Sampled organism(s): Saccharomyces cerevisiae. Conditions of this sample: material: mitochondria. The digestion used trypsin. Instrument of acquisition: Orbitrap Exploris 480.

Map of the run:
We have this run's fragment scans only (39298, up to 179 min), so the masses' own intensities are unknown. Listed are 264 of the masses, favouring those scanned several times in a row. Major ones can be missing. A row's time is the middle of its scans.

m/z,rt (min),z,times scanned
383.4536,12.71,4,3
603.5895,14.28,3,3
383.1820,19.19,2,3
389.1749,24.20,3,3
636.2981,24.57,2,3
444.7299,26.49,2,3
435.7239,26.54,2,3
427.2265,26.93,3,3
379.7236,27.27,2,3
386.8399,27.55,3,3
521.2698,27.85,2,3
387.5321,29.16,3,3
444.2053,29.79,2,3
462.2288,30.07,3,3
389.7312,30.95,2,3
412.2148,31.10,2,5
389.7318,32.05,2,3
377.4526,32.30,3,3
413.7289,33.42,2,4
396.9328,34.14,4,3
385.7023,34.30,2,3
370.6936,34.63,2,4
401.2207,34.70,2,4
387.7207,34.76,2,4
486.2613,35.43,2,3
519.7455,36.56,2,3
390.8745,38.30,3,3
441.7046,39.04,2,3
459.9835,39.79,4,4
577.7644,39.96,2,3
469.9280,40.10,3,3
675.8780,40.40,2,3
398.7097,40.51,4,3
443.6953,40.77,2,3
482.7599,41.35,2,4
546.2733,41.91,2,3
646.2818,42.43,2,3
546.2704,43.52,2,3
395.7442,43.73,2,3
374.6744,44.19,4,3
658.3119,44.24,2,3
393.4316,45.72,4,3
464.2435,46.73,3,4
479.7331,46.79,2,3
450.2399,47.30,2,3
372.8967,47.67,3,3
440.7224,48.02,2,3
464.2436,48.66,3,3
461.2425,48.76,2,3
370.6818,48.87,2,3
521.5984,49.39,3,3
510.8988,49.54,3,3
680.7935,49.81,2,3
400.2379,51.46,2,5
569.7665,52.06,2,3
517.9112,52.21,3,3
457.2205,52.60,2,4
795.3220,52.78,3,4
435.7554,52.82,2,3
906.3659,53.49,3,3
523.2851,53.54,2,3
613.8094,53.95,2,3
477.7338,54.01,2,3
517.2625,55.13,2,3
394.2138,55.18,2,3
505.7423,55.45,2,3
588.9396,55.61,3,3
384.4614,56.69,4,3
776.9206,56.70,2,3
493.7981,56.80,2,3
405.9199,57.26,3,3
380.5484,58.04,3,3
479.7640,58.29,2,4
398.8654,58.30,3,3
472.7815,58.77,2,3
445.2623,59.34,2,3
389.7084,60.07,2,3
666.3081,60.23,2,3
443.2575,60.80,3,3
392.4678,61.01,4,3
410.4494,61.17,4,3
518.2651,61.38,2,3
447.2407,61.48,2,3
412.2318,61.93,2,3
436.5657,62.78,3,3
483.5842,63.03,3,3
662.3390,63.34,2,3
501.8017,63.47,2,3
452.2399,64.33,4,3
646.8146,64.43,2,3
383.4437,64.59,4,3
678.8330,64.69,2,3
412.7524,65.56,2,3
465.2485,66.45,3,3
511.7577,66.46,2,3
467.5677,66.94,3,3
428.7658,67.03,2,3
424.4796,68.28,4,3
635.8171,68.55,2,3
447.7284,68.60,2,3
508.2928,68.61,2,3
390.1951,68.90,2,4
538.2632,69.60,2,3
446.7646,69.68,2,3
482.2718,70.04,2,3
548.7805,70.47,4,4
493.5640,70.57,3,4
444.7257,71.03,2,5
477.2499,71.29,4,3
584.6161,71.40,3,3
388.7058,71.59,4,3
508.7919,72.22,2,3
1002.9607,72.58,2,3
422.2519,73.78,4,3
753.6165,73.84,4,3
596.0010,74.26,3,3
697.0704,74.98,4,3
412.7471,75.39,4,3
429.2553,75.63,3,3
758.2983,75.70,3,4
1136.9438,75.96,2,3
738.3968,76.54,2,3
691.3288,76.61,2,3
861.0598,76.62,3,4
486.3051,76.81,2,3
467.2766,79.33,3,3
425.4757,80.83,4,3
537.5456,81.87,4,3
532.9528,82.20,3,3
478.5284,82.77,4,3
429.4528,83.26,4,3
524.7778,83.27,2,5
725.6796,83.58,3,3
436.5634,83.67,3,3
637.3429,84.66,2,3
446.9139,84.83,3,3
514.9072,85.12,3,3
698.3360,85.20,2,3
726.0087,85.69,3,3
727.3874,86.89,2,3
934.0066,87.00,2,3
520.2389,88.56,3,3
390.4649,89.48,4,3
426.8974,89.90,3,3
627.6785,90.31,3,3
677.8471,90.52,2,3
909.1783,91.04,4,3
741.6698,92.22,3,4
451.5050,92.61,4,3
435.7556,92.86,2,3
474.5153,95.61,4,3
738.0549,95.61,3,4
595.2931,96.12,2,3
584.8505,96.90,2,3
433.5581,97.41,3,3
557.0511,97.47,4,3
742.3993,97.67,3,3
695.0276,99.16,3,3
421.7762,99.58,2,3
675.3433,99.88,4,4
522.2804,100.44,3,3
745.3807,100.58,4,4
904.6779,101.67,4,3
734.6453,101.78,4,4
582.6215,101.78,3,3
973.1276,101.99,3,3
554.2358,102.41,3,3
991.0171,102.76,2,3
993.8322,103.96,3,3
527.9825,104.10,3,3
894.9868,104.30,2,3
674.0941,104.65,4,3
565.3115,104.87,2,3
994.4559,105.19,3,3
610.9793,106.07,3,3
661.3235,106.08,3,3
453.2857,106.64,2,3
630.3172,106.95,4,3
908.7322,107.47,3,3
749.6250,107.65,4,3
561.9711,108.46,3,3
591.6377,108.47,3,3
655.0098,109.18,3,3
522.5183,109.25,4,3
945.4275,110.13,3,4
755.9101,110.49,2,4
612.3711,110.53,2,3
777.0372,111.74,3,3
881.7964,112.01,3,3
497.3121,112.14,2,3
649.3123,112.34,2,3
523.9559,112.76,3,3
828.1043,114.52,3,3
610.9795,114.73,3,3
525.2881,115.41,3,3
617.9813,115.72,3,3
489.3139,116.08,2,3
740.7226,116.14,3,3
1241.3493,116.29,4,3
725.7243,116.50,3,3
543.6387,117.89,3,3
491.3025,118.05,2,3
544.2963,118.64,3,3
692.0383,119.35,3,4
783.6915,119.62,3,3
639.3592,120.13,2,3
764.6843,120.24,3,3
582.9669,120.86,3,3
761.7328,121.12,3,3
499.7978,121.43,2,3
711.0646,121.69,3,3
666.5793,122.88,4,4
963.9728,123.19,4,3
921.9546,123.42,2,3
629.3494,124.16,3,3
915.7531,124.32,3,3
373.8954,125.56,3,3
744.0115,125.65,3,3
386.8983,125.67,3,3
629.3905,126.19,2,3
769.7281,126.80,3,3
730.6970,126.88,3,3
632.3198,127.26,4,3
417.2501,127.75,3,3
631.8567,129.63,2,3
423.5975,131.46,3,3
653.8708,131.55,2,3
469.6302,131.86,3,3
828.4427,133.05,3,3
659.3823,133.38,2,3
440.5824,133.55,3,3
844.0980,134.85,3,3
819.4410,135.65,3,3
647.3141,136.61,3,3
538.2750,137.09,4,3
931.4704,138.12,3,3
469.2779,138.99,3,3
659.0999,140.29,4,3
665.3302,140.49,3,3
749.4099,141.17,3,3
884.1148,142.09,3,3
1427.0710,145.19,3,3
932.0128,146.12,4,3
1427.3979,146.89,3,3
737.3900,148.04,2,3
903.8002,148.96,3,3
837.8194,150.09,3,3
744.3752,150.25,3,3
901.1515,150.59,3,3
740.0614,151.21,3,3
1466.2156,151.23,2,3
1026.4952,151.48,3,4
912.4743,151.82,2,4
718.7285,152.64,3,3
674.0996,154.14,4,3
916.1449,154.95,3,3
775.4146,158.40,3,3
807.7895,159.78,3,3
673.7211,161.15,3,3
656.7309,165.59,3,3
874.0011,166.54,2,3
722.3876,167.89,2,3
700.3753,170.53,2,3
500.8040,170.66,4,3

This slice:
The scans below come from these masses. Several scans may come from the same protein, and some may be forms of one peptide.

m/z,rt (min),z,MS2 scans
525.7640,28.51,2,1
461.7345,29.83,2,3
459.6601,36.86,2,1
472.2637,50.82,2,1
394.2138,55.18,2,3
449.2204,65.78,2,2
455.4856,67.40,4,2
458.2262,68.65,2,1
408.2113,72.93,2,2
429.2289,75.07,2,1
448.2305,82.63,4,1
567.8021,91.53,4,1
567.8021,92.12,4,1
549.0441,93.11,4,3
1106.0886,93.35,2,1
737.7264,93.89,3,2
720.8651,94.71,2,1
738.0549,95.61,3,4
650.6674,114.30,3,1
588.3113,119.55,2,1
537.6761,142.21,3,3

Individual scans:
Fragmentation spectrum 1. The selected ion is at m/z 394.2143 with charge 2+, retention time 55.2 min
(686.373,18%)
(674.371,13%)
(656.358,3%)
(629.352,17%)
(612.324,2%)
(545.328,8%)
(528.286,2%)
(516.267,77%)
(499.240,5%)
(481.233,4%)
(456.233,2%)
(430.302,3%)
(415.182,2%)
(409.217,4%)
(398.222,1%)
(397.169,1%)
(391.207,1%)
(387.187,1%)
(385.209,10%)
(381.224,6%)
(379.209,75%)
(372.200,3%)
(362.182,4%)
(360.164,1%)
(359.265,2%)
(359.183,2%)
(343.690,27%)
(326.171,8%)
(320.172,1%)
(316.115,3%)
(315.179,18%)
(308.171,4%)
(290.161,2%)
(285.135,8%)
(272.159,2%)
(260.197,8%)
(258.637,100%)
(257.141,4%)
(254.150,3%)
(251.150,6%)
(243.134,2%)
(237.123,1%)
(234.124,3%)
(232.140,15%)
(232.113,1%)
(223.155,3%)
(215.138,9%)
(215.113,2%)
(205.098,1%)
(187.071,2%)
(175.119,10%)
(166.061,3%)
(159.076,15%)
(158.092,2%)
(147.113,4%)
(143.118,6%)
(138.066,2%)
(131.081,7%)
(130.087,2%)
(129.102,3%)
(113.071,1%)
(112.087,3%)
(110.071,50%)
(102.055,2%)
Peptide matches:
#1 TGLHFGR - near certain, 99%
Peak annotations:
* 258.637 = y4²⁺
* 516.267 = y4
* 379.209 = y3
* 110.071 = imm(H)
* 343.690 = y6²⁺
* 315.179 = y5²⁺
* 686.373 = y6
* 629.352 = y5
* 159.076 = b2
* 232.140 = y2
* 175.119 = y1
* 385.209 = precursor-H2O²⁺
* 285.135 = internal HF
* 131.081 = a2
* 381.224 = a4
* 251.150 = internal LH
* 499.240 = y4-NH3
* 409.217 = b4
* 308.171 = internal GLH
* 257.141 = internal HF-CO
* 362.182 = y3-NH3
* 223.155 = internal LH-CO
* 112.087 = imm(R-NH3)
* 254.150 = b3-H2O
* 158.092 = y1-NH3
* 215.113 = y2-NH3
* 272.159 = b3
* 612.324 = y5-NH3
* 391.207 = b4-H2O
* 205.098 = internal FG
Probably co-isolated: LEDAVLK (2+), giving y1 147.113, b2 243.134, y2 260.197, y3 359.265, y4 430.302, y5 545.328, y6 674.371

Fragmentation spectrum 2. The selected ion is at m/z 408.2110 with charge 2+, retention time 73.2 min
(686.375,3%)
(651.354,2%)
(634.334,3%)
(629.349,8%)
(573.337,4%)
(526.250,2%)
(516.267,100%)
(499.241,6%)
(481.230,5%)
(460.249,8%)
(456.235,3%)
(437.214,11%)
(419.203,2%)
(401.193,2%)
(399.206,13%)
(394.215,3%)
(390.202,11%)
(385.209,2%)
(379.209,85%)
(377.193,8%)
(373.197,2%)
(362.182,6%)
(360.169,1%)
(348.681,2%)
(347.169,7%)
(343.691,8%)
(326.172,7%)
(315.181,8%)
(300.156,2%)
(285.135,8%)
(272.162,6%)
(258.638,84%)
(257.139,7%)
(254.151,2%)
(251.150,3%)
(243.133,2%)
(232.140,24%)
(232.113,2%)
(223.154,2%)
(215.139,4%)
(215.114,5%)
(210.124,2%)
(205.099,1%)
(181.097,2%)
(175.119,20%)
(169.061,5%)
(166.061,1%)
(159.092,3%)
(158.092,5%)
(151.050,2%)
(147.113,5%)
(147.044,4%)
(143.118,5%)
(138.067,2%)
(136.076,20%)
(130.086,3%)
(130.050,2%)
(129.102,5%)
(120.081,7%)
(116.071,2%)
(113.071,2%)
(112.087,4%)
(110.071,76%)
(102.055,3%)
Compared with scan 1, the neutral mass is about 27.99 Da heavier. Shared peaks include scan 1's y2, y3, y4, y4²⁺, y5, y5²⁺, y6 and y6²⁺. Moved by the same mass: scan 1's b3 to 300.156, b4 to 437.214.
Peptide matches:
#1 [Formyl]-TGLHFGR - very likely, 90%
Peak annotations:
* 516.267 = y4
* 379.209 = y3
* 258.638 = y4²⁺
* 110.071 = imm(H)
* 232.140 = y2
* 175.119 = y1
* 399.206 = precursor-H2O²⁺
* 437.214 = b4
* 315.181 = y5²⁺
* 285.135 = internal HF
* 343.691 = y6²⁺
* 629.349 = y5
* 120.081 = imm(F)
* 257.139 = internal HF-CO
* 272.162 = a3
* 499.241 = y4-NH3
* 362.182 = y3-NH3
* 158.092 = y1-NH3
* 169.061 = b2-H2O
* 215.114 = y2-NH3
* 112.087 = imm(R-NH3)
* 686.375 = y6
* 102.055 = a1
* 251.150 = internal LH
* 130.050 = b1
* 419.203 = b4-H2O
* 300.156 = b3
* 223.154 = internal LH-CO
* 205.099 = internal FG

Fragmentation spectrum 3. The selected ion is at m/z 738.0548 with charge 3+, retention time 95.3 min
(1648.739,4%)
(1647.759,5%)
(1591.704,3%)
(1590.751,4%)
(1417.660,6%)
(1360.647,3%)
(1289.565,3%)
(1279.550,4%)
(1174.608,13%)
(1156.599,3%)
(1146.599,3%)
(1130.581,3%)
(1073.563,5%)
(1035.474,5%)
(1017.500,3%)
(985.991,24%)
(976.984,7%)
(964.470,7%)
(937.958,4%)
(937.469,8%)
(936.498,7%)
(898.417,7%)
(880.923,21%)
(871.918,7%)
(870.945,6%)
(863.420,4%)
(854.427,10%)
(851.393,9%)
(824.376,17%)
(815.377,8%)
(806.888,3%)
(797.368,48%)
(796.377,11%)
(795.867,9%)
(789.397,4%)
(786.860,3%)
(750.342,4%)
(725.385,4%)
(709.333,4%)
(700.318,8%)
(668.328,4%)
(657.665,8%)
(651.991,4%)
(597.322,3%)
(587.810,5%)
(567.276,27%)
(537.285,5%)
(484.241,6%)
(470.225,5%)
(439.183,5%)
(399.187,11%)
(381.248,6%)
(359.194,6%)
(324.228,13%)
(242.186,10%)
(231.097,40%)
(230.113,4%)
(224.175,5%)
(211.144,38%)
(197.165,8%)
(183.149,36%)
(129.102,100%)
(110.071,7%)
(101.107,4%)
Peptide matches:
#1 KIPLLGPTLEDHTPPEDKPN[Deamidated] - near certain, 99%
Peak annotations:
* 797.368 = y7
* 231.097 = y2
* 211.144 = internal IP
* 183.149 = internal IP-CO
* 567.276 = internal PPEDK
* 985.991 = y18²⁺
* 880.923 = y16²⁺
* 824.376 = y15²⁺
* 324.228 = internal IPL
* 399.187 = y7²⁺
* 242.186 = b2
* 795.867 = y14²⁺
* 815.377 = y15-H2O²⁺
* 657.665 = y18³⁺
* 700.318 = y6
* 937.469 = y17²⁺
* 871.918 = y16-H2O²⁺
* 898.417 = y8
* 976.984 = y18-H2O²⁺
* 110.071 = imm(H)
* 359.194 = y3
* 381.248 = internal PLLG
* 224.175 = b2-H2O
* 470.225 = internal PEDK
* 439.183 = internal PPED
* 1035.474 = y9
* 1647.759 = y15
* 101.107 = a1
* 1279.550 = y11
* 1590.751 = y14
* 786.860 = y14-H2O²⁺

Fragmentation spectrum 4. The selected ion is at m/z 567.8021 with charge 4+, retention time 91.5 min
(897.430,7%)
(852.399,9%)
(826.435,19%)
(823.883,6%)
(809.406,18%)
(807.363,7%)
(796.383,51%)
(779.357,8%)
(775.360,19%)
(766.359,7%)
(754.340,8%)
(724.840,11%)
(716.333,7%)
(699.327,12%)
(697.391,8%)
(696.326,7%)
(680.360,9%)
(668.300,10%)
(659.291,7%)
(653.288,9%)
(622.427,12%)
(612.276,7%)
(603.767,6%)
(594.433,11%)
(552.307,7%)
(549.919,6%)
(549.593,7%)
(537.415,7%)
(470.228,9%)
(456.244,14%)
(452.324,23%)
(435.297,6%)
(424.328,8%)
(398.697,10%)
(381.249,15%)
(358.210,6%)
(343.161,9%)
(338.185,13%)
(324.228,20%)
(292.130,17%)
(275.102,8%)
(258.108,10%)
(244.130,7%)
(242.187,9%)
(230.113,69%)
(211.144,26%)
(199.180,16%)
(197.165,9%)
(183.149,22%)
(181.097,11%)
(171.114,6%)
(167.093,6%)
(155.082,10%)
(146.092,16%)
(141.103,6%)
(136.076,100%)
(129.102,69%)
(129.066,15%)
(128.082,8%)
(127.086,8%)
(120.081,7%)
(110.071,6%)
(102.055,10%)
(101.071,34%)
Relative to scan 3, this peptide measures about 56.04 Da heavier. Shared peaks include scan 3's b2. Moved by the same mass, divided by the ion's charge: scan 3's y14²⁺ to 823.883, y15²⁺ to 852.399.
Peptide matches:
#1 KIPLLGPTLEDH[Carbamidomethyl]TPPEDKPN - toss-up, 60%
#2 KIPLLGPTLED[Carbamidomethyl]HTPPEDKPN - long shot, 10%
#3 KIPLLGPTLE[Carbamidomethyl]DHTPPEDKPN - long shot, 5%
The site of the modification is ambiguous.
Peak annotations (first sequence):
* 230.113 = y2
* 796.383 = y7
* 452.324 = b4
* 324.228 = internal IPL
* 775.360 = y13²⁺
* 381.249 = internal PLLG
* 699.327 = y6
* 622.427 = b6
* 724.840 = y12²⁺
* 594.433 = a6
* 398.697 = y7²⁺
* 102.055 = imm(E)
* 668.300 = y11²⁺
* 242.187 = b2
* 852.399 = y15²⁺
* 680.360 = b18³⁺
* 470.228 = internal PEDK
* 424.328 = a4
* 779.357 = y7-NH3
* 659.291 = y11-H2O²⁺
* 549.593 = y14³⁺
* 766.359 = y13-H2O²⁺
* 716.333 = y12-NH3²⁺
* 897.430 = y8
* 823.883 = y14²⁺
* 110.071 = imm(H)
* 358.210 = y3
* 435.297 = b4-NH3
* 603.767 = y10²⁺

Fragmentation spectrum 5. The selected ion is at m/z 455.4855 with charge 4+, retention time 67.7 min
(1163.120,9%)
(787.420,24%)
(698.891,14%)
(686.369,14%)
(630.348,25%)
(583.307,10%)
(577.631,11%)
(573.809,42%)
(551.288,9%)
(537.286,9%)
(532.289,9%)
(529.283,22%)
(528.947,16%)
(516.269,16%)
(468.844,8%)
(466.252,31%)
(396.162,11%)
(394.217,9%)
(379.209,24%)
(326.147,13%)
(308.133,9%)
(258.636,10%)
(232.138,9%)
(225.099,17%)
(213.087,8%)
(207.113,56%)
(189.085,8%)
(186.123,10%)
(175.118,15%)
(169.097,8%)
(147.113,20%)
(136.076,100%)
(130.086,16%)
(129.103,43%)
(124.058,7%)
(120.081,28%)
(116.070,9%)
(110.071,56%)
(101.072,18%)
Against scan 1, the neutral mass is about 1031.50 Da heavier. Recurring here: that scan's y1, y2, y3, y4, y4²⁺ and y6.
Peptide matches:
#1 AYTSHLSSK[Carbamidomethyl]TGLHFGR - likely, 70%
Peak annotations:
* 136.076 = imm(Y)
* 207.113 = a2
* 110.071 = imm(H)
* 573.809 = y10²⁺
* 466.252 = y12³⁺
* 120.081 = imm(F)
* 630.348 = y11²⁺
* 379.209 = y3
* 787.420 = y7
* 529.283 = y14³⁺ iso1
* 225.099 = internal SH
* 528.947 = y14³⁺
* 516.269 = y4
* 175.118 = y1
* 686.369 = y6
* 326.147 = internal TSH
* 583.307 = y15³⁺
* 258.636 = y4²⁺
* 394.217 = y7²⁺
* 232.138 = y2

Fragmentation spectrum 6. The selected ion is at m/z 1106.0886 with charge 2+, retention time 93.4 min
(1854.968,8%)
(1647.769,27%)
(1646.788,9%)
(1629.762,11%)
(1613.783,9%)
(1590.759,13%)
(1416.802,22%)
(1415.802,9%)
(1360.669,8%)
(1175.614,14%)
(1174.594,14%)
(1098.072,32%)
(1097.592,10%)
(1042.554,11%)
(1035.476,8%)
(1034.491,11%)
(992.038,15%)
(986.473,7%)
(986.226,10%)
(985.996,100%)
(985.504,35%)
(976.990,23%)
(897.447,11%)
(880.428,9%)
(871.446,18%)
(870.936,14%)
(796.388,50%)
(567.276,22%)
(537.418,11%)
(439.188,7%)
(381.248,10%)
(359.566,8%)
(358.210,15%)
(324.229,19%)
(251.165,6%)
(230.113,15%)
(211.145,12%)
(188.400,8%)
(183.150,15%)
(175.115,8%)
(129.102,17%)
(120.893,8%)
Against scan 3, this peptide measures about 0.98 Da lighter. Shifted by that mass: scan 3's y2 to 230.113, y3 to 358.210, y7 to 796.388, y8 to 897.447, y9 to 1034.491.
Peptide matches:
#1 KIPLLGPTLEDHTPPEDKPN - very likely, 90%
Peak annotations:
* 796.388 = y7
* 985.504 = y18²⁺
* 976.990 = y18-NH3²⁺
* 324.229 = internal IPL
* 871.446 = y16-H2O²⁺
* 358.210 = y3
* 230.113 = y2
* 1034.491 = y9
* 1629.762 = y15-NH3
* 897.447 = y8
* 1097.592 = precursor-NH3²⁺
* 1415.802 = b13
* 1646.788 = y15
* 880.428 = y16²⁺
* 1854.968 = y17-H2O
* 439.188 = internal PPED

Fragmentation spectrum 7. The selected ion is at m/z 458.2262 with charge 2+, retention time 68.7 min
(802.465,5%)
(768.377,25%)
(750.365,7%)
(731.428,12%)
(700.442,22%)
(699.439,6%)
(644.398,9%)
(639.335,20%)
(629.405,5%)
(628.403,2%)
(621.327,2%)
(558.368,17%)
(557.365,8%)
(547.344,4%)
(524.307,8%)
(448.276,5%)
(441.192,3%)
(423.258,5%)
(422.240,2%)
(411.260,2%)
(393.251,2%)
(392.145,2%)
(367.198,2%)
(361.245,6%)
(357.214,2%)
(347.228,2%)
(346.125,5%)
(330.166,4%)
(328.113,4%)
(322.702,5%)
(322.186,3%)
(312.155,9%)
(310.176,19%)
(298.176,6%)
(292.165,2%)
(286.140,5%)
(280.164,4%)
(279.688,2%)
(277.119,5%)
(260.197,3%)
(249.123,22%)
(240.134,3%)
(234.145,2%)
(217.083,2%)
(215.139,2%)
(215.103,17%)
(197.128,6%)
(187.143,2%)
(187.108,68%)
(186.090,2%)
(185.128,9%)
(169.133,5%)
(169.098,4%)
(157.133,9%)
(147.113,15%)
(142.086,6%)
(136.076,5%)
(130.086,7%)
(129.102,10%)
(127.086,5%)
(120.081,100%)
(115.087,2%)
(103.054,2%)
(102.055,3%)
Peptide matches:
#1 FQ[Deamidated]DTLYK - near certain, 99%
Peak annotations:
* 120.081 = imm(F)
* 768.377 = y6
* 249.123 = a2
* 639.335 = y5
* 310.176 = y2
* 147.113 = y1
* 129.102 = y1-H2O
* 312.155 = internal DTL-H2O
* 524.307 = y4
* 750.365 = y6-H2O
* 130.086 = y1-NH3
* 197.128 = internal TL-H2O
* 346.125 = internal Q[Deamidated]DT
* 136.076 = imm(Y)
* 423.258 = y3
* 277.119 = b2
* 330.166 = internal DTL
* 328.113 = internal Q[Deamidated]DT-H2O
* 187.143 = internal TL-CO
* 217.083 = internal DT
* 292.165 = y2-H2O
* 621.327 = y5-H2O
* 215.139 = internal TL
* 392.145 = b3

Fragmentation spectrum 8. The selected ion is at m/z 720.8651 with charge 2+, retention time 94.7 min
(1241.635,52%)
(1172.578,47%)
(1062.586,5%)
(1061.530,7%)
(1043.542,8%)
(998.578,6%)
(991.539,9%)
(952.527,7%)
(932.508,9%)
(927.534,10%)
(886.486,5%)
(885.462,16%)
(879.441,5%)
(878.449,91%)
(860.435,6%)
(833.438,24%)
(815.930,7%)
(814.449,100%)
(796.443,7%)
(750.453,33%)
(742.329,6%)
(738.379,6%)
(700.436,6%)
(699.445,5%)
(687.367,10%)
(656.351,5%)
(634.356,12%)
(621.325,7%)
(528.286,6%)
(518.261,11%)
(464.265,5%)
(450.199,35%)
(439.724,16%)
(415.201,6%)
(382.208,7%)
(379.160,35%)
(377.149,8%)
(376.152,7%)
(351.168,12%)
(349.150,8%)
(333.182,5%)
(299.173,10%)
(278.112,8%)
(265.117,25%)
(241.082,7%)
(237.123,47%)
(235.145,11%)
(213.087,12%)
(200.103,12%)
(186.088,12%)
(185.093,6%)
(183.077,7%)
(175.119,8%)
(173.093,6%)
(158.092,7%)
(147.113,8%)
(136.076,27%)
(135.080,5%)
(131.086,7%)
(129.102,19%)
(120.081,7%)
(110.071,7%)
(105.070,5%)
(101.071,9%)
Peptide matches:
#1 TYNALPM[Oxidation]GLIM[Oxidation]GK - near certain, 99%
Peak annotations:
* 814.449 = y8-CH4SO
* 878.449 = y8
* 237.123 = a2
* 450.199 = b4
* 379.160 = b3
* 136.076 = imm(Y)
* 265.117 = b2
* 129.102 = y1-H2O
* 439.724 = y8²⁺
* 634.356 = y6
* 351.168 = y3
* 299.173 = internal NAL
* 927.534 = y9-CH4SO
* 991.539 = y9
* 349.150 = internal YNA
* 147.113 = y1
* 528.286 = internal PM[Oxidation]GLI
* 415.201 = internal LPM[Oxidation]G

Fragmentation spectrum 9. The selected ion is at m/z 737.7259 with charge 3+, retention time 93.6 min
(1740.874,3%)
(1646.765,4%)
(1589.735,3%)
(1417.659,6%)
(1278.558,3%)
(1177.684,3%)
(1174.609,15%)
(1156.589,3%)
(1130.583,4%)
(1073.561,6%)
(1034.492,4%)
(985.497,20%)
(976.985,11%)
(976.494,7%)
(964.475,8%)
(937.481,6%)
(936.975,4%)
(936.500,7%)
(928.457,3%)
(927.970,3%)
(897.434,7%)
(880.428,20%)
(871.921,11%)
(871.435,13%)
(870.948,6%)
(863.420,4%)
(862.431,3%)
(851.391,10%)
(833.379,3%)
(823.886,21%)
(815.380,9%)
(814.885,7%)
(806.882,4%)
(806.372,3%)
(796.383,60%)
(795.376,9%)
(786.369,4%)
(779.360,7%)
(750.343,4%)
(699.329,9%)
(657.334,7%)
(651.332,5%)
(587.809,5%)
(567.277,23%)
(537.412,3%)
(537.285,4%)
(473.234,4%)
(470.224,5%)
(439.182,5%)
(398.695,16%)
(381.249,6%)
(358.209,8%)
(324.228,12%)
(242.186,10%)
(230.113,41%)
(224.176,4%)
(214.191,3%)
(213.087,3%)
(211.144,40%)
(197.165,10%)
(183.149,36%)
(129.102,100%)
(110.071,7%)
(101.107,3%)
Same neutral mass as scan 6, at another charge and at about the same time. The peaks in common include that scan's y2, y3, y7, y8, y9, y15, y16²⁺ and y18²⁺.
Peptide matches:
#1 KIPLLGPTLEDHTPPEDKPN - near certain, 99%
Peak annotations:
* 796.383 = y7
* 230.113 = y2
* 211.144 = internal IP
* 183.149 = internal IP-CO
* 567.277 = internal PPEDK
* 823.886 = y15²⁺
* 880.428 = y16²⁺
* 985.497 = y18²⁺
* 398.695 = y7²⁺
* 324.228 = internal IPL
* 871.921 = y16-NH3²⁺
* 976.985 = y18-NH3²⁺
* 242.186 = b2
* 815.380 = y15-NH3²⁺
* 699.329 = y6
* 795.376 = y14²⁺
* 358.209 = y3
* 110.071 = imm(H)
* 814.885 = y15-H2O²⁺
* 657.334 = y18³⁺
* 779.360 = y7-NH3
* 897.434 = y8
* 976.494 = y18-H2O²⁺
* 937.481 = y17²⁺ iso1
* 381.249 = internal PLLG
* 439.182 = internal PPED
* 470.224 = internal PEDK
* 936.975 = y17²⁺
* 224.176 = b2-H2O
* 1034.492 = y9
* 1646.765 = y15
* 786.369 = y14-H2O²⁺
* 473.234 = y4
* 928.457 = y17-NH3²⁺
* 1589.735 = y14
* 1177.684 = b11
* 213.087 = y2-NH3
* 101.107 = a1
* 927.970 = y17-H2O²⁺
* 1278.558 = y11
* 214.191 = a2

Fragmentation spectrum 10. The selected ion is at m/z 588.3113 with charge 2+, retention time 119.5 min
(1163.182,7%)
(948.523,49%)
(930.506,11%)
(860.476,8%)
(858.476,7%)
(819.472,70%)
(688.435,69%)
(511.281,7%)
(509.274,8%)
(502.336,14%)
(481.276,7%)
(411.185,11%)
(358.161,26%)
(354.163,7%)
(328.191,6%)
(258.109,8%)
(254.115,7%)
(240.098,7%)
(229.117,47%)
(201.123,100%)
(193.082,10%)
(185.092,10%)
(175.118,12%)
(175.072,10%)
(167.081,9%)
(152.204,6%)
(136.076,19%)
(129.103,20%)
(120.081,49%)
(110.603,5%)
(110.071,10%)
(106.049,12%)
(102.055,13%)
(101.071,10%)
Peptide matches: no peptide assigned

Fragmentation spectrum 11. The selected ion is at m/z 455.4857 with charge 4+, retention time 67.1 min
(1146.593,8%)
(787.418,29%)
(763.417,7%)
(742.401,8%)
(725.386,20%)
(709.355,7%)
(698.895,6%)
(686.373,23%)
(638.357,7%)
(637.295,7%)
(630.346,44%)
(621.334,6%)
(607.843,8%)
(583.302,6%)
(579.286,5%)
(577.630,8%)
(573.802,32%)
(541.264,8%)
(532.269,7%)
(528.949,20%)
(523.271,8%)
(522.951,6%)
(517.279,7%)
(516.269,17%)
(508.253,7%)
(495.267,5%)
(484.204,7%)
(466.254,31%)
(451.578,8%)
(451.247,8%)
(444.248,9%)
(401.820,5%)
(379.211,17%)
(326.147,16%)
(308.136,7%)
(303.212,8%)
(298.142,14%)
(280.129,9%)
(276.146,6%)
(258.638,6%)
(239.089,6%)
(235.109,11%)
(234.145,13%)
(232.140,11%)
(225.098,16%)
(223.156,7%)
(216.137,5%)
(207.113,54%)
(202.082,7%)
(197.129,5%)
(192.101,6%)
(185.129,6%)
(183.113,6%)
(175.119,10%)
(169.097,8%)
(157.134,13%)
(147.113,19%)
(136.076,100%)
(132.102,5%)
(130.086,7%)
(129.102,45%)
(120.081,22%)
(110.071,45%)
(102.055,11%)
Against scan 1, this peptide measures about 1031.50 Da heavier. The peaks in common include scan 1's y1, y2, y3, y4, y4²⁺ and y6.
Peptide matches:
#1 AYTSHLSSK[Carbamidomethyl]TGLHFGR - likely, 70%
Peak annotations:
* 136.076 = imm(Y)
* 207.113 = a2
* 110.071 = imm(H)
* 630.346 = y11²⁺
* 573.802 = y10²⁺
* 466.254 = y12³⁺
* 787.418 = y7
* 686.373 = y6
* 120.081 = imm(F)
* 528.949 = y14³⁺
* 379.211 = y3
* 516.269 = y4
* 225.098 = internal SH
* 326.147 = internal TSH
* 232.140 = y2
* 235.109 = b2
* 175.119 = y1
* 742.401 = y13²⁺
* 1146.593 = y10
* 508.253 = b9-NH3²⁺
* 308.136 = internal TSH-H2O
* 583.302 = y15³⁺
* 621.334 = y11-H2O²⁺
* 258.638 = y4²⁺
* 495.267 = y13³⁺

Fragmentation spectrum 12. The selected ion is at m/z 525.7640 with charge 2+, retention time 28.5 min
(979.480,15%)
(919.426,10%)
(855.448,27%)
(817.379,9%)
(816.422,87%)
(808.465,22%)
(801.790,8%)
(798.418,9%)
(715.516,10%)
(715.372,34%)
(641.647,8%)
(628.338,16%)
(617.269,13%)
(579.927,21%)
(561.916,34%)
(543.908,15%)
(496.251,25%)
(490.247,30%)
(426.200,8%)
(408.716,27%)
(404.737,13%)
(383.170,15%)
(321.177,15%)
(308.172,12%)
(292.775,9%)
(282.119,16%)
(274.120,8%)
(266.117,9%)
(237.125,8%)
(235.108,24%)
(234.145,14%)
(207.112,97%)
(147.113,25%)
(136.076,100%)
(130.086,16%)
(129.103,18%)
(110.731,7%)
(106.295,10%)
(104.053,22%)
Peptide matches:
#1 AYTSH[Carbamidomethyl]LSSK - very likely, 90%
Peak annotations:
* 136.076 = imm(Y)
* 207.112 = a2
* 816.422 = y7
* 715.372 = y6
* 490.247 = y8²⁺
* 408.716 = y7²⁺
* 496.251 = internal TSH[Carbamidomethyl]L
* 147.113 = y1
* 235.108 = b2
* 129.103 = y1-H2O
* 628.338 = y5
* 130.086 = y1-NH3
* 282.119 = internal SH[Carbamidomethyl]
* 979.480 = y8
* 383.170 = internal TSH[Carbamidomethyl]
* 321.177 = y3
* 234.145 = y2
* 617.269 = b5
* 308.172 = internal H[Carbamidomethyl]L
* 817.379 = b7
* 798.418 = y7-H2O

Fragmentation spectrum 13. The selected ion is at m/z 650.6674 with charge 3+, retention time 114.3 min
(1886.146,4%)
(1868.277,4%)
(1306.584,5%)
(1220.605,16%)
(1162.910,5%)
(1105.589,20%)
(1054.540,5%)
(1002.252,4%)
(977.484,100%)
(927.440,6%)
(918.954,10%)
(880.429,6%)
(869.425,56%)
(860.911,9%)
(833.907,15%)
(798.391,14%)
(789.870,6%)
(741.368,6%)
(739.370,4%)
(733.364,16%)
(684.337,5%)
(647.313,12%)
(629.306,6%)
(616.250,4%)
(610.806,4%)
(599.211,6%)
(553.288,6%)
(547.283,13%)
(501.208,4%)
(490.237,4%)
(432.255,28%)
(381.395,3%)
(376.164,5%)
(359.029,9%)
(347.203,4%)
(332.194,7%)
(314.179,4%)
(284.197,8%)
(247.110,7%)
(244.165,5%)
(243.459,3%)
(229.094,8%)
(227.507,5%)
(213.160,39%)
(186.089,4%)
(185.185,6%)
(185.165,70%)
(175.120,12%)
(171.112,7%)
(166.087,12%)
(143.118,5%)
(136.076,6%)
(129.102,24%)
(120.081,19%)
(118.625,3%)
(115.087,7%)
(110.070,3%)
Peptide matches:
#1 IVAANNFDKPFWDGSIR - near certain, 99%
Peak annotations:
* 977.484 = y8
* 185.165 = a2
* 869.425 = y15²⁺
* 213.160 = b2
* 432.255 = y4
* 1105.589 = y9
* 120.081 = imm(F)
* 1220.605 = y10
* 733.364 = y6
* 833.907 = y14²⁺
* 798.391 = y13²⁺
* 547.283 = y5
* 175.120 = y1
* 918.954 = y16²⁺
* 860.911 = y15-NH3²⁺
* 284.197 = b3
* 229.094 = internal NN
* 171.112 = internal VA
* 880.429 = y7
* 789.870 = y13-NH3²⁺
* 741.368 = y12²⁺
* 553.288 = y9²⁺
* 143.118 = internal VA-CO
* 684.337 = y11²⁺
* 376.164 = internal NNF
* 186.089 = internal AN
* 610.806 = y10²⁺

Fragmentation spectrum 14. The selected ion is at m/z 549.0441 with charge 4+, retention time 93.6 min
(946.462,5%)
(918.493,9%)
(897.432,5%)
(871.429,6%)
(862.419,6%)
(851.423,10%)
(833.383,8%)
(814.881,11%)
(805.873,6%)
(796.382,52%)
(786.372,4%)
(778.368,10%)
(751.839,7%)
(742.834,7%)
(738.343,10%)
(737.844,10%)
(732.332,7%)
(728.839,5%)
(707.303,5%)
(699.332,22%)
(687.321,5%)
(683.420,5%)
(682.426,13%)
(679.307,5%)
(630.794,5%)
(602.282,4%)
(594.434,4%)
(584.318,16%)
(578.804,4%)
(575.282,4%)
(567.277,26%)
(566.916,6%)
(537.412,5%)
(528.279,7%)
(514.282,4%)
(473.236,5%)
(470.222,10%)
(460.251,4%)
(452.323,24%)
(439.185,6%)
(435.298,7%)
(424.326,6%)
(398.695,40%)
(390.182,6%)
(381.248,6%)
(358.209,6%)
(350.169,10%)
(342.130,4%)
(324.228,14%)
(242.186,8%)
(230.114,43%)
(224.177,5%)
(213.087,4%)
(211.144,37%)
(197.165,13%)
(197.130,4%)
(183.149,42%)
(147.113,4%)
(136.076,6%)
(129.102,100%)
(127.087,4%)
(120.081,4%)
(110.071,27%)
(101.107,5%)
Compared with scan 9, the neutral mass is about 18.01 Da lighter. The peaks in common include scan 9's b2, y2, y3, y4, y6, y7, y7²⁺ and y8. Moved by the same mass, divided by the ion's charge: that scan's y14²⁺ to 786.372, y15²⁺ to 814.881, y16²⁺ to 871.429.
Peptide matches:
#1 KIPLLGPTLED[Dehydrated]HTPPEDKPN - toss-up, 50%
#2 KIPLLGPTLE[Dehydrated]DHTPPEDKPN - long shot, 30%
The site of the modification is ambiguous.
Peak annotations (first sequence):
* 796.382 = y7
* 230.114 = y2
* 183.149 = internal IP-CO
* 398.695 = y7²⁺
* 211.144 = internal IP
* 110.071 = imm(H)
* 567.277 = internal PPEDK
* 452.323 = b4
* 699.332 = y6
* 324.228 = internal IPL
* 814.881 = y15²⁺
* 738.343 = y13²⁺ iso1
* 350.169 = y6²⁺
* 737.844 = y13²⁺
* 778.368 = y7-H2O
* 470.222 = internal PEDK
* 242.186 = b2
* 435.298 = b4-NH3
* 439.185 = internal PPED
* 381.248 = internal PLLG
* 805.873 = y15-H2O²⁺
* 424.326 = a4
* 862.419 = y16-H2O²⁺
* 390.182 = y7-NH3²⁺
* 358.209 = y3
* 871.429 = y16²⁺
* 687.321 = y12²⁺
* 473.236 = y4
* 224.177 = b2-H2O
* 728.839 = y13-H2O²⁺
* 897.432 = y8
* 101.107 = a1
* 213.087 = y2-NH3
* 602.282 = y5
* 342.130 = internal PED
* 786.372 = y14²⁺

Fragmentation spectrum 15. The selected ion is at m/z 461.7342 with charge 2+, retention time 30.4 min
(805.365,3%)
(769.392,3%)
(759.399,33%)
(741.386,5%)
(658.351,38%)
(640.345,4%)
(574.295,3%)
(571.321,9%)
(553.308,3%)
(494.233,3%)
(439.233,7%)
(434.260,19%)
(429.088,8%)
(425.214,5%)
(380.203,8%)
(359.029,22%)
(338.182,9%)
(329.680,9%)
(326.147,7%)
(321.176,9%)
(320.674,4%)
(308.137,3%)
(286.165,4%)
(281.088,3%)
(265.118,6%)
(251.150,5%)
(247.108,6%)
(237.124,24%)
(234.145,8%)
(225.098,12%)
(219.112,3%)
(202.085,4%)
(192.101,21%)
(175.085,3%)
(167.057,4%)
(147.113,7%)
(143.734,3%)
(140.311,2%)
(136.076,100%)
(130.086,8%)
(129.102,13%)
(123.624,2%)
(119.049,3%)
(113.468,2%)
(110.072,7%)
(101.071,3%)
Against scan 12, the neutral mass is about 128.06 Da lighter. Recurring here: that scan's y1, y2 and y3.
Peptide matches:
#1 YTSHLSSK - near certain, 99%
Peak annotations:
* 136.076 = imm(Y)
* 658.351 = y6
* 759.399 = y7
* 237.124 = a2
* 434.260 = y4
* 129.102 = y1-H2O
* 225.098 = internal SH
* 571.321 = y5
* 321.176 = y3
* 329.680 = y6²⁺
* 338.182 = internal SHL
* 234.145 = y2
* 380.203 = y7²⁺
* 130.086 = y1-NH3
* 147.113 = y1
* 326.147 = internal TSH
* 439.233 = internal TSHL
* 110.072 = imm(H)
* 247.108 = b2-H2O
* 265.118 = b2
* 425.214 = internal SHLS
* 251.150 = internal HL
* 741.386 = y7-H2O
* 320.674 = y6-H2O²⁺
* 286.165 = y5²⁺
* 640.345 = y6-H2O
* 553.308 = y5-H2O
* 308.137 = internal TSH-H2O

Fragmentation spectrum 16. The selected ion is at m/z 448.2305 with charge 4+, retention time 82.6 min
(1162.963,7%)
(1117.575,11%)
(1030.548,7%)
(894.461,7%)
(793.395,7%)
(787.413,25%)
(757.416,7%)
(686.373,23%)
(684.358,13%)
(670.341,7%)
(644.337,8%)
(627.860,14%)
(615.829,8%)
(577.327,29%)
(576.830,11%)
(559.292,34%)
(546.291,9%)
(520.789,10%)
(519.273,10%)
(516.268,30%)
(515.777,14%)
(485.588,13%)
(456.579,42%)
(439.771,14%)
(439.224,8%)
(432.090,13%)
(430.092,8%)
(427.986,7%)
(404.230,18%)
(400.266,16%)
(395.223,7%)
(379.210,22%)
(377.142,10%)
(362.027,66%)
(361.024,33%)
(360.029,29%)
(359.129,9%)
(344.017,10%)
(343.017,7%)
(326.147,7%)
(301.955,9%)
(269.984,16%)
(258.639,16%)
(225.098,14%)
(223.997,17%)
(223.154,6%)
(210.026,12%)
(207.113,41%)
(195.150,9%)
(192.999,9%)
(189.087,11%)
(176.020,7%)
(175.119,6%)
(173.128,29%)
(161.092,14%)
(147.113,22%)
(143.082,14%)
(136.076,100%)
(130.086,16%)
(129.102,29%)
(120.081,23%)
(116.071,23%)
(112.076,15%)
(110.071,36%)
Compared with scan 2, this peptide measures about 974.49 Da heavier. Shared peaks include that scan's y1, y3, y4, y4²⁺ and y6.
Peptide matches:
#1 AYTSHLSSK[Formyl]TGLHFGR - toss-up, 60%
#2 AYTSHLSS[Formyl]KTGLHFGR - long shot, 25%
The site of the modification is ambiguous.
Peak annotations (first sequence):
* 136.076 = imm(Y)
* 456.579 = y12³⁺
* 207.113 = a2
* 110.071 = imm(H)
* 559.292 = y10²⁺
* 516.268 = y4
* 787.413 = y7
* 686.373 = y6
* 120.081 = imm(F)
* 379.210 = y3
* 258.639 = y4²⁺
* 225.098 = internal SH
* 515.777 = y9²⁺
* 161.092 = internal TS-CO
* 485.588 = y13³⁺
* 684.358 = y12²⁺
* 1117.575 = y10
* 189.087 = internal TS
* 519.273 = y14³⁺
* 615.829 = y11²⁺
* 326.147 = internal TSH
* 1030.548 = y9
* 175.119 = y1

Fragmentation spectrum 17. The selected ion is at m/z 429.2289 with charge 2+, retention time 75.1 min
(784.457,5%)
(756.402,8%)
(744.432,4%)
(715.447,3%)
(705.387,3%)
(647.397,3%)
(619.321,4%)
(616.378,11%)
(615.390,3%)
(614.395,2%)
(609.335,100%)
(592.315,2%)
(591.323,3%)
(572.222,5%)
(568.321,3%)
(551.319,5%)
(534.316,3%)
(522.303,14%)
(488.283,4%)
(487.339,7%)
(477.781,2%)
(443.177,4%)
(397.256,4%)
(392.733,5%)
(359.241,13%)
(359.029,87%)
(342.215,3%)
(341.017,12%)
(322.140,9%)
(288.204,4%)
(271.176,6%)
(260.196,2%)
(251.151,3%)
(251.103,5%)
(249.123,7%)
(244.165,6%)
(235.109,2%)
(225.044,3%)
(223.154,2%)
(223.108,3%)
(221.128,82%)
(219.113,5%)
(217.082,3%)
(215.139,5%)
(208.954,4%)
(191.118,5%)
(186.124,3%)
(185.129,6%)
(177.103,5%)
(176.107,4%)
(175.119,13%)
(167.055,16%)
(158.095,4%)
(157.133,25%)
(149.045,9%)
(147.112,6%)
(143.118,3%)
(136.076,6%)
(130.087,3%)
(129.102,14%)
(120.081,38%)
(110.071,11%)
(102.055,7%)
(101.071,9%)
Peptide matches:
#1 TFSYAIR - near certain, 99%
Peak annotations:
* 609.335 = y5
* 221.128 = a2
* 120.081 = imm(F)
* 522.303 = y4
* 175.119 = y1
* 359.241 = y3
* 322.140 = internal SYA
* 756.402 = y6
* 249.123 = b2
* 271.176 = y2-NH3
* 136.076 = imm(Y)
* 251.103 = internal SY
* 158.095 = y1-NH3
* 288.204 = y2
* 342.215 = y3-NH3
* 223.108 = internal SY-CO
* 591.323 = y5-H2O
* 235.109 = internal FS
Probably co-isolated: AIFAVHLHHLK (3+), giving y1 147.112, b2 185.129, y2 260.196, y3 397.256, y4 534.316, y5 647.397, y6 784.457

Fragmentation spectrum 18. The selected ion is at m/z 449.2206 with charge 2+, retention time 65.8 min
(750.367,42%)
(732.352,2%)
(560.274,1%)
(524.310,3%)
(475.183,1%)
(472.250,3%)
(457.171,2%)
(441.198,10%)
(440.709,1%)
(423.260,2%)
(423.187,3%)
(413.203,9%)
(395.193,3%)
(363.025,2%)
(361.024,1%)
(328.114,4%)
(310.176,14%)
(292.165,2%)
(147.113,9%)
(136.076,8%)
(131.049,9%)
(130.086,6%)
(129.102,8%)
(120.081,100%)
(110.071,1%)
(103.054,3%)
Relative to scan 7, this peptide measures about 18.01 Da lighter. The peaks in common include that scan's y1, y2, y3 and y4. Shifted by that mass: scan 7's y6 to 750.367.
Peptide matches:
#1 FQ[Ammonia-loss]DTLYK - likely, 70%
Peak annotations:
* 120.081 = imm(F)
* 750.367 = y6
* 310.176 = y2
* 441.198 = internal Q[Ammonia-loss]DTL
* 147.113 = y1
* 136.076 = imm(Y)
* 129.102 = y1-H2O
* 130.086 = y1-NH3
* 328.114 = internal Q[Ammonia-loss]DT
* 524.310 = y4
* 423.260 = y3
* 292.165 = y2-H2O
* 457.171 = b4-H2O
* 732.352 = y6-H2O
* 440.709 = precursor-NH3²⁺
* 475.183 = b4

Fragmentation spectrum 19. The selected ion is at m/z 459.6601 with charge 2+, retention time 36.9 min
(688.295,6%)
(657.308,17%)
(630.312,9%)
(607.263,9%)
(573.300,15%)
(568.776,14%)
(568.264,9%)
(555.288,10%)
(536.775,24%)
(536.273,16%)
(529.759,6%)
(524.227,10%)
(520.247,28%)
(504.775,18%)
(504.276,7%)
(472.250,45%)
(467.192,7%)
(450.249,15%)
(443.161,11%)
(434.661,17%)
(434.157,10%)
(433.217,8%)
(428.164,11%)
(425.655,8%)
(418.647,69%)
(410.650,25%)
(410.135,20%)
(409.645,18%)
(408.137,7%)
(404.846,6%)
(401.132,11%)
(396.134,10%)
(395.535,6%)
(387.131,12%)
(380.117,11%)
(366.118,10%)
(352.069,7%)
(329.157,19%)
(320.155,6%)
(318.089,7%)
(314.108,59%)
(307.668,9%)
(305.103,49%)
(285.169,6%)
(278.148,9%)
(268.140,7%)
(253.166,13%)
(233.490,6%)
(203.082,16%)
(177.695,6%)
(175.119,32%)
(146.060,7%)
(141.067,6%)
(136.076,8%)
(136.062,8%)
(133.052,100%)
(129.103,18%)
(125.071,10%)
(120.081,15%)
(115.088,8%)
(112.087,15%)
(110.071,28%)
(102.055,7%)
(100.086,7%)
Peptide matches: unassigned

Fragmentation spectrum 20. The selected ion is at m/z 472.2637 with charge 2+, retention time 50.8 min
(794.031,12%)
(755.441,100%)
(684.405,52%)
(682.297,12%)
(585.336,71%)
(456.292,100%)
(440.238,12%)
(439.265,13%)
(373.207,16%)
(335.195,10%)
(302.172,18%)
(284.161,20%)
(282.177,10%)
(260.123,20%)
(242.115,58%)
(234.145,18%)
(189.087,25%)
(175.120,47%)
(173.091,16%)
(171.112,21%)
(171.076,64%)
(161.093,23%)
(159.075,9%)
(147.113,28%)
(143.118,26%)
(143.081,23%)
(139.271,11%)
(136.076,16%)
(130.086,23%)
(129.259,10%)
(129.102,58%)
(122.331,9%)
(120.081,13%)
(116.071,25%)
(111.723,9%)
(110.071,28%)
Peptide matches:
#1 STAVEPLAR - near certain, 99%
Peak annotations:
* 456.292 = y4
* 755.441 = y7
* 585.336 = y5
* 171.076 = b2-H2O
* 242.115 = b3-H2O
* 684.405 = y6
* 175.120 = y1
* 143.118 = internal AV-CO
* 189.087 = b2
* 161.093 = a2
* 171.112 = internal AV
* 260.123 = b3
* 173.091 = internal TA
* 439.265 = y4-NH3

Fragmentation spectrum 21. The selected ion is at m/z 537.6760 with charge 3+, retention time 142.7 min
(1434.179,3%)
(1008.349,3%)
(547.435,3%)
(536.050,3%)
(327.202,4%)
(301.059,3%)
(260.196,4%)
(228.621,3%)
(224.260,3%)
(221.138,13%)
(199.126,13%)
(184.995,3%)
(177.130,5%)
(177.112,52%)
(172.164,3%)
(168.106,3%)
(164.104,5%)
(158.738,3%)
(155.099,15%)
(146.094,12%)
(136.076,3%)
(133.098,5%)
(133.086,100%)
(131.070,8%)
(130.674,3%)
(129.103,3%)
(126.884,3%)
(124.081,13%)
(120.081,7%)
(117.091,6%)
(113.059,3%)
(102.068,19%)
Peptide matches: unknown

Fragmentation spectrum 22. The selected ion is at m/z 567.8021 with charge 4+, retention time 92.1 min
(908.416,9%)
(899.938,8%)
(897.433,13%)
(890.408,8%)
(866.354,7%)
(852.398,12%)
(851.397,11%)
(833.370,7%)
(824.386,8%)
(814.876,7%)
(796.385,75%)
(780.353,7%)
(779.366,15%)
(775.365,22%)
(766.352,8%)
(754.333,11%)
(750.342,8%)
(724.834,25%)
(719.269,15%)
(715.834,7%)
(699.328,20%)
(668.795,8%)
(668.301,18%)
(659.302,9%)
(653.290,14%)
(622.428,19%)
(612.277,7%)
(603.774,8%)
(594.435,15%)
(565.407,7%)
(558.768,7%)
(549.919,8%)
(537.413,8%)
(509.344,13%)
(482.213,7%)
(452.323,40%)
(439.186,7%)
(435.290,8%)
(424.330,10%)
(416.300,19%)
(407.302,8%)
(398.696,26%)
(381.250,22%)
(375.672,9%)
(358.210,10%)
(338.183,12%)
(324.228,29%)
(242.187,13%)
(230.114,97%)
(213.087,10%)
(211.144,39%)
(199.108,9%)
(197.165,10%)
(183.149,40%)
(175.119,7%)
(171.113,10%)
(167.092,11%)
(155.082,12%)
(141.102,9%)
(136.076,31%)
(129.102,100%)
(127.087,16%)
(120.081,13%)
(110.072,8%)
Compared with scan 6, the neutral mass is about 57.02 Da heavier. The peaks in common include that scan's y2, y3, y7 and y8.
Peptide matches:
#1 KIPLLGPTLEDH[Carbamidomethyl]TPPEDKPN - likely, 65%
#2 KIPLLGPTLED[Carbamidomethyl]HTPPEDKPN - long shot, 10%
The site of the modification is ambiguous.
Peak annotations (first sequence):
* 230.114 = y2
* 796.385 = y7
* 452.323 = b4
* 183.149 = internal IP-CO
* 211.144 = internal IP
* 324.228 = internal IPL
* 398.696 = y7²⁺
* 724.834 = y12²⁺
* 775.365 = y13²⁺
* 381.250 = internal PLLG
* 699.328 = y6
* 622.428 = b6
* 668.301 = y11²⁺
* 127.087 = internal GP-CO
* 594.435 = a6
* 242.187 = b2
* 897.433 = y8
* 852.398 = y15²⁺
* 155.082 = internal GP
* 424.330 = a4
* 171.113 = internal LG
* 358.210 = y3
* 213.087 = y2-NH3
* 199.108 = internal PT
* 750.342 = internal PTLEDH[Carbamidomethyl]
* 537.413 = a5
* 766.352 = y13-H2O²⁺
* 603.774 = y10²⁺
* 110.072 = imm(H)
* 899.938 = y16-H2O²⁺
* 439.186 = internal PPED
* 565.407 = b5
* 814.876 = y14-H2O²⁺
* 715.834 = y12-H2O²⁺

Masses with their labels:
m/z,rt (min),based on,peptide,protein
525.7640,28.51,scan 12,AYTSH[Carbamidomethyl]LSSK,QCR10
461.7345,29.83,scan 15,YTSHLSSK,QCR10
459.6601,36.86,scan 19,unlabelled,-
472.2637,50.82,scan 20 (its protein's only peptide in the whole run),STAVEPLAR,MPM1 (rests on one peptide)
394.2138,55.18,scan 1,TGLHFGR,QCR10
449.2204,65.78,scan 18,FQ[Ammonia-loss]DTLYK (uncertain),"QCR10, if the peptide is right"
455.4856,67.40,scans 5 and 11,AYTSHLSSK[Carbamidomethyl]TGLHFGR (uncertain),"QCR10, if the peptide is right"
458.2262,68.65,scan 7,FQ[Deamidated]DTLYK,QCR10
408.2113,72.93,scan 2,[Formyl]-TGLHFGR,QCR10
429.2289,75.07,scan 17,TFSYAIR,IMP1
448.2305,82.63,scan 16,AYTSHLSSK[Formyl]TGLHFGR (site uncertain),QCR10
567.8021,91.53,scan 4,KIPLLGPTLEDH[Carbamidomethyl]TPPEDKPN (uncertain),"QCR10, if the peptide is right"
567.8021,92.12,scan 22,KIPLLGPTLEDH[Carbamidomethyl]TPPEDKPN (uncertain),"QCR10, if the peptide is right"
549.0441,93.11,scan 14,KIPLLGPTLED[Dehydrated]HTPPEDKPN (uncertain),"QCR10, if the peptide is right"
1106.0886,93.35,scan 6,KIPLLGPTLEDHTPPEDKPN,QCR10
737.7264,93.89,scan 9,KIPLLGPTLEDHTPPEDKPN,QCR10
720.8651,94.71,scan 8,TYNALPM[Oxidation]GLIM[Oxidation]GK,IMP1
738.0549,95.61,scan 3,KIPLLGPTLEDHTPPEDKPN[Deamidated],QCR10
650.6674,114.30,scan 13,IVAANNFDKPFWDGSIR,IMP1
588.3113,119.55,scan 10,unlabelled,-
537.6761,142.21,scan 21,unlabelled,-

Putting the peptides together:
- Scans 1, 2, 3, 6, 7, 9, 12, 15 and 16: 6 peptides of Cytochrome b-c1 complex subunit 10, mitochondrial (QCR10, P37299). These scans cover residues 2-17 and 51-77 of its 77 residues. Scans 4, 5, 11, 14, 18 and 22 may belong here too.
- Scans 8, 13 and 17: 3 peptides of Mitochondrial inner membrane protease subunit 1 (IMP1, P28627). These scans cover residues 12-18 and 141-170 of its 190 residues.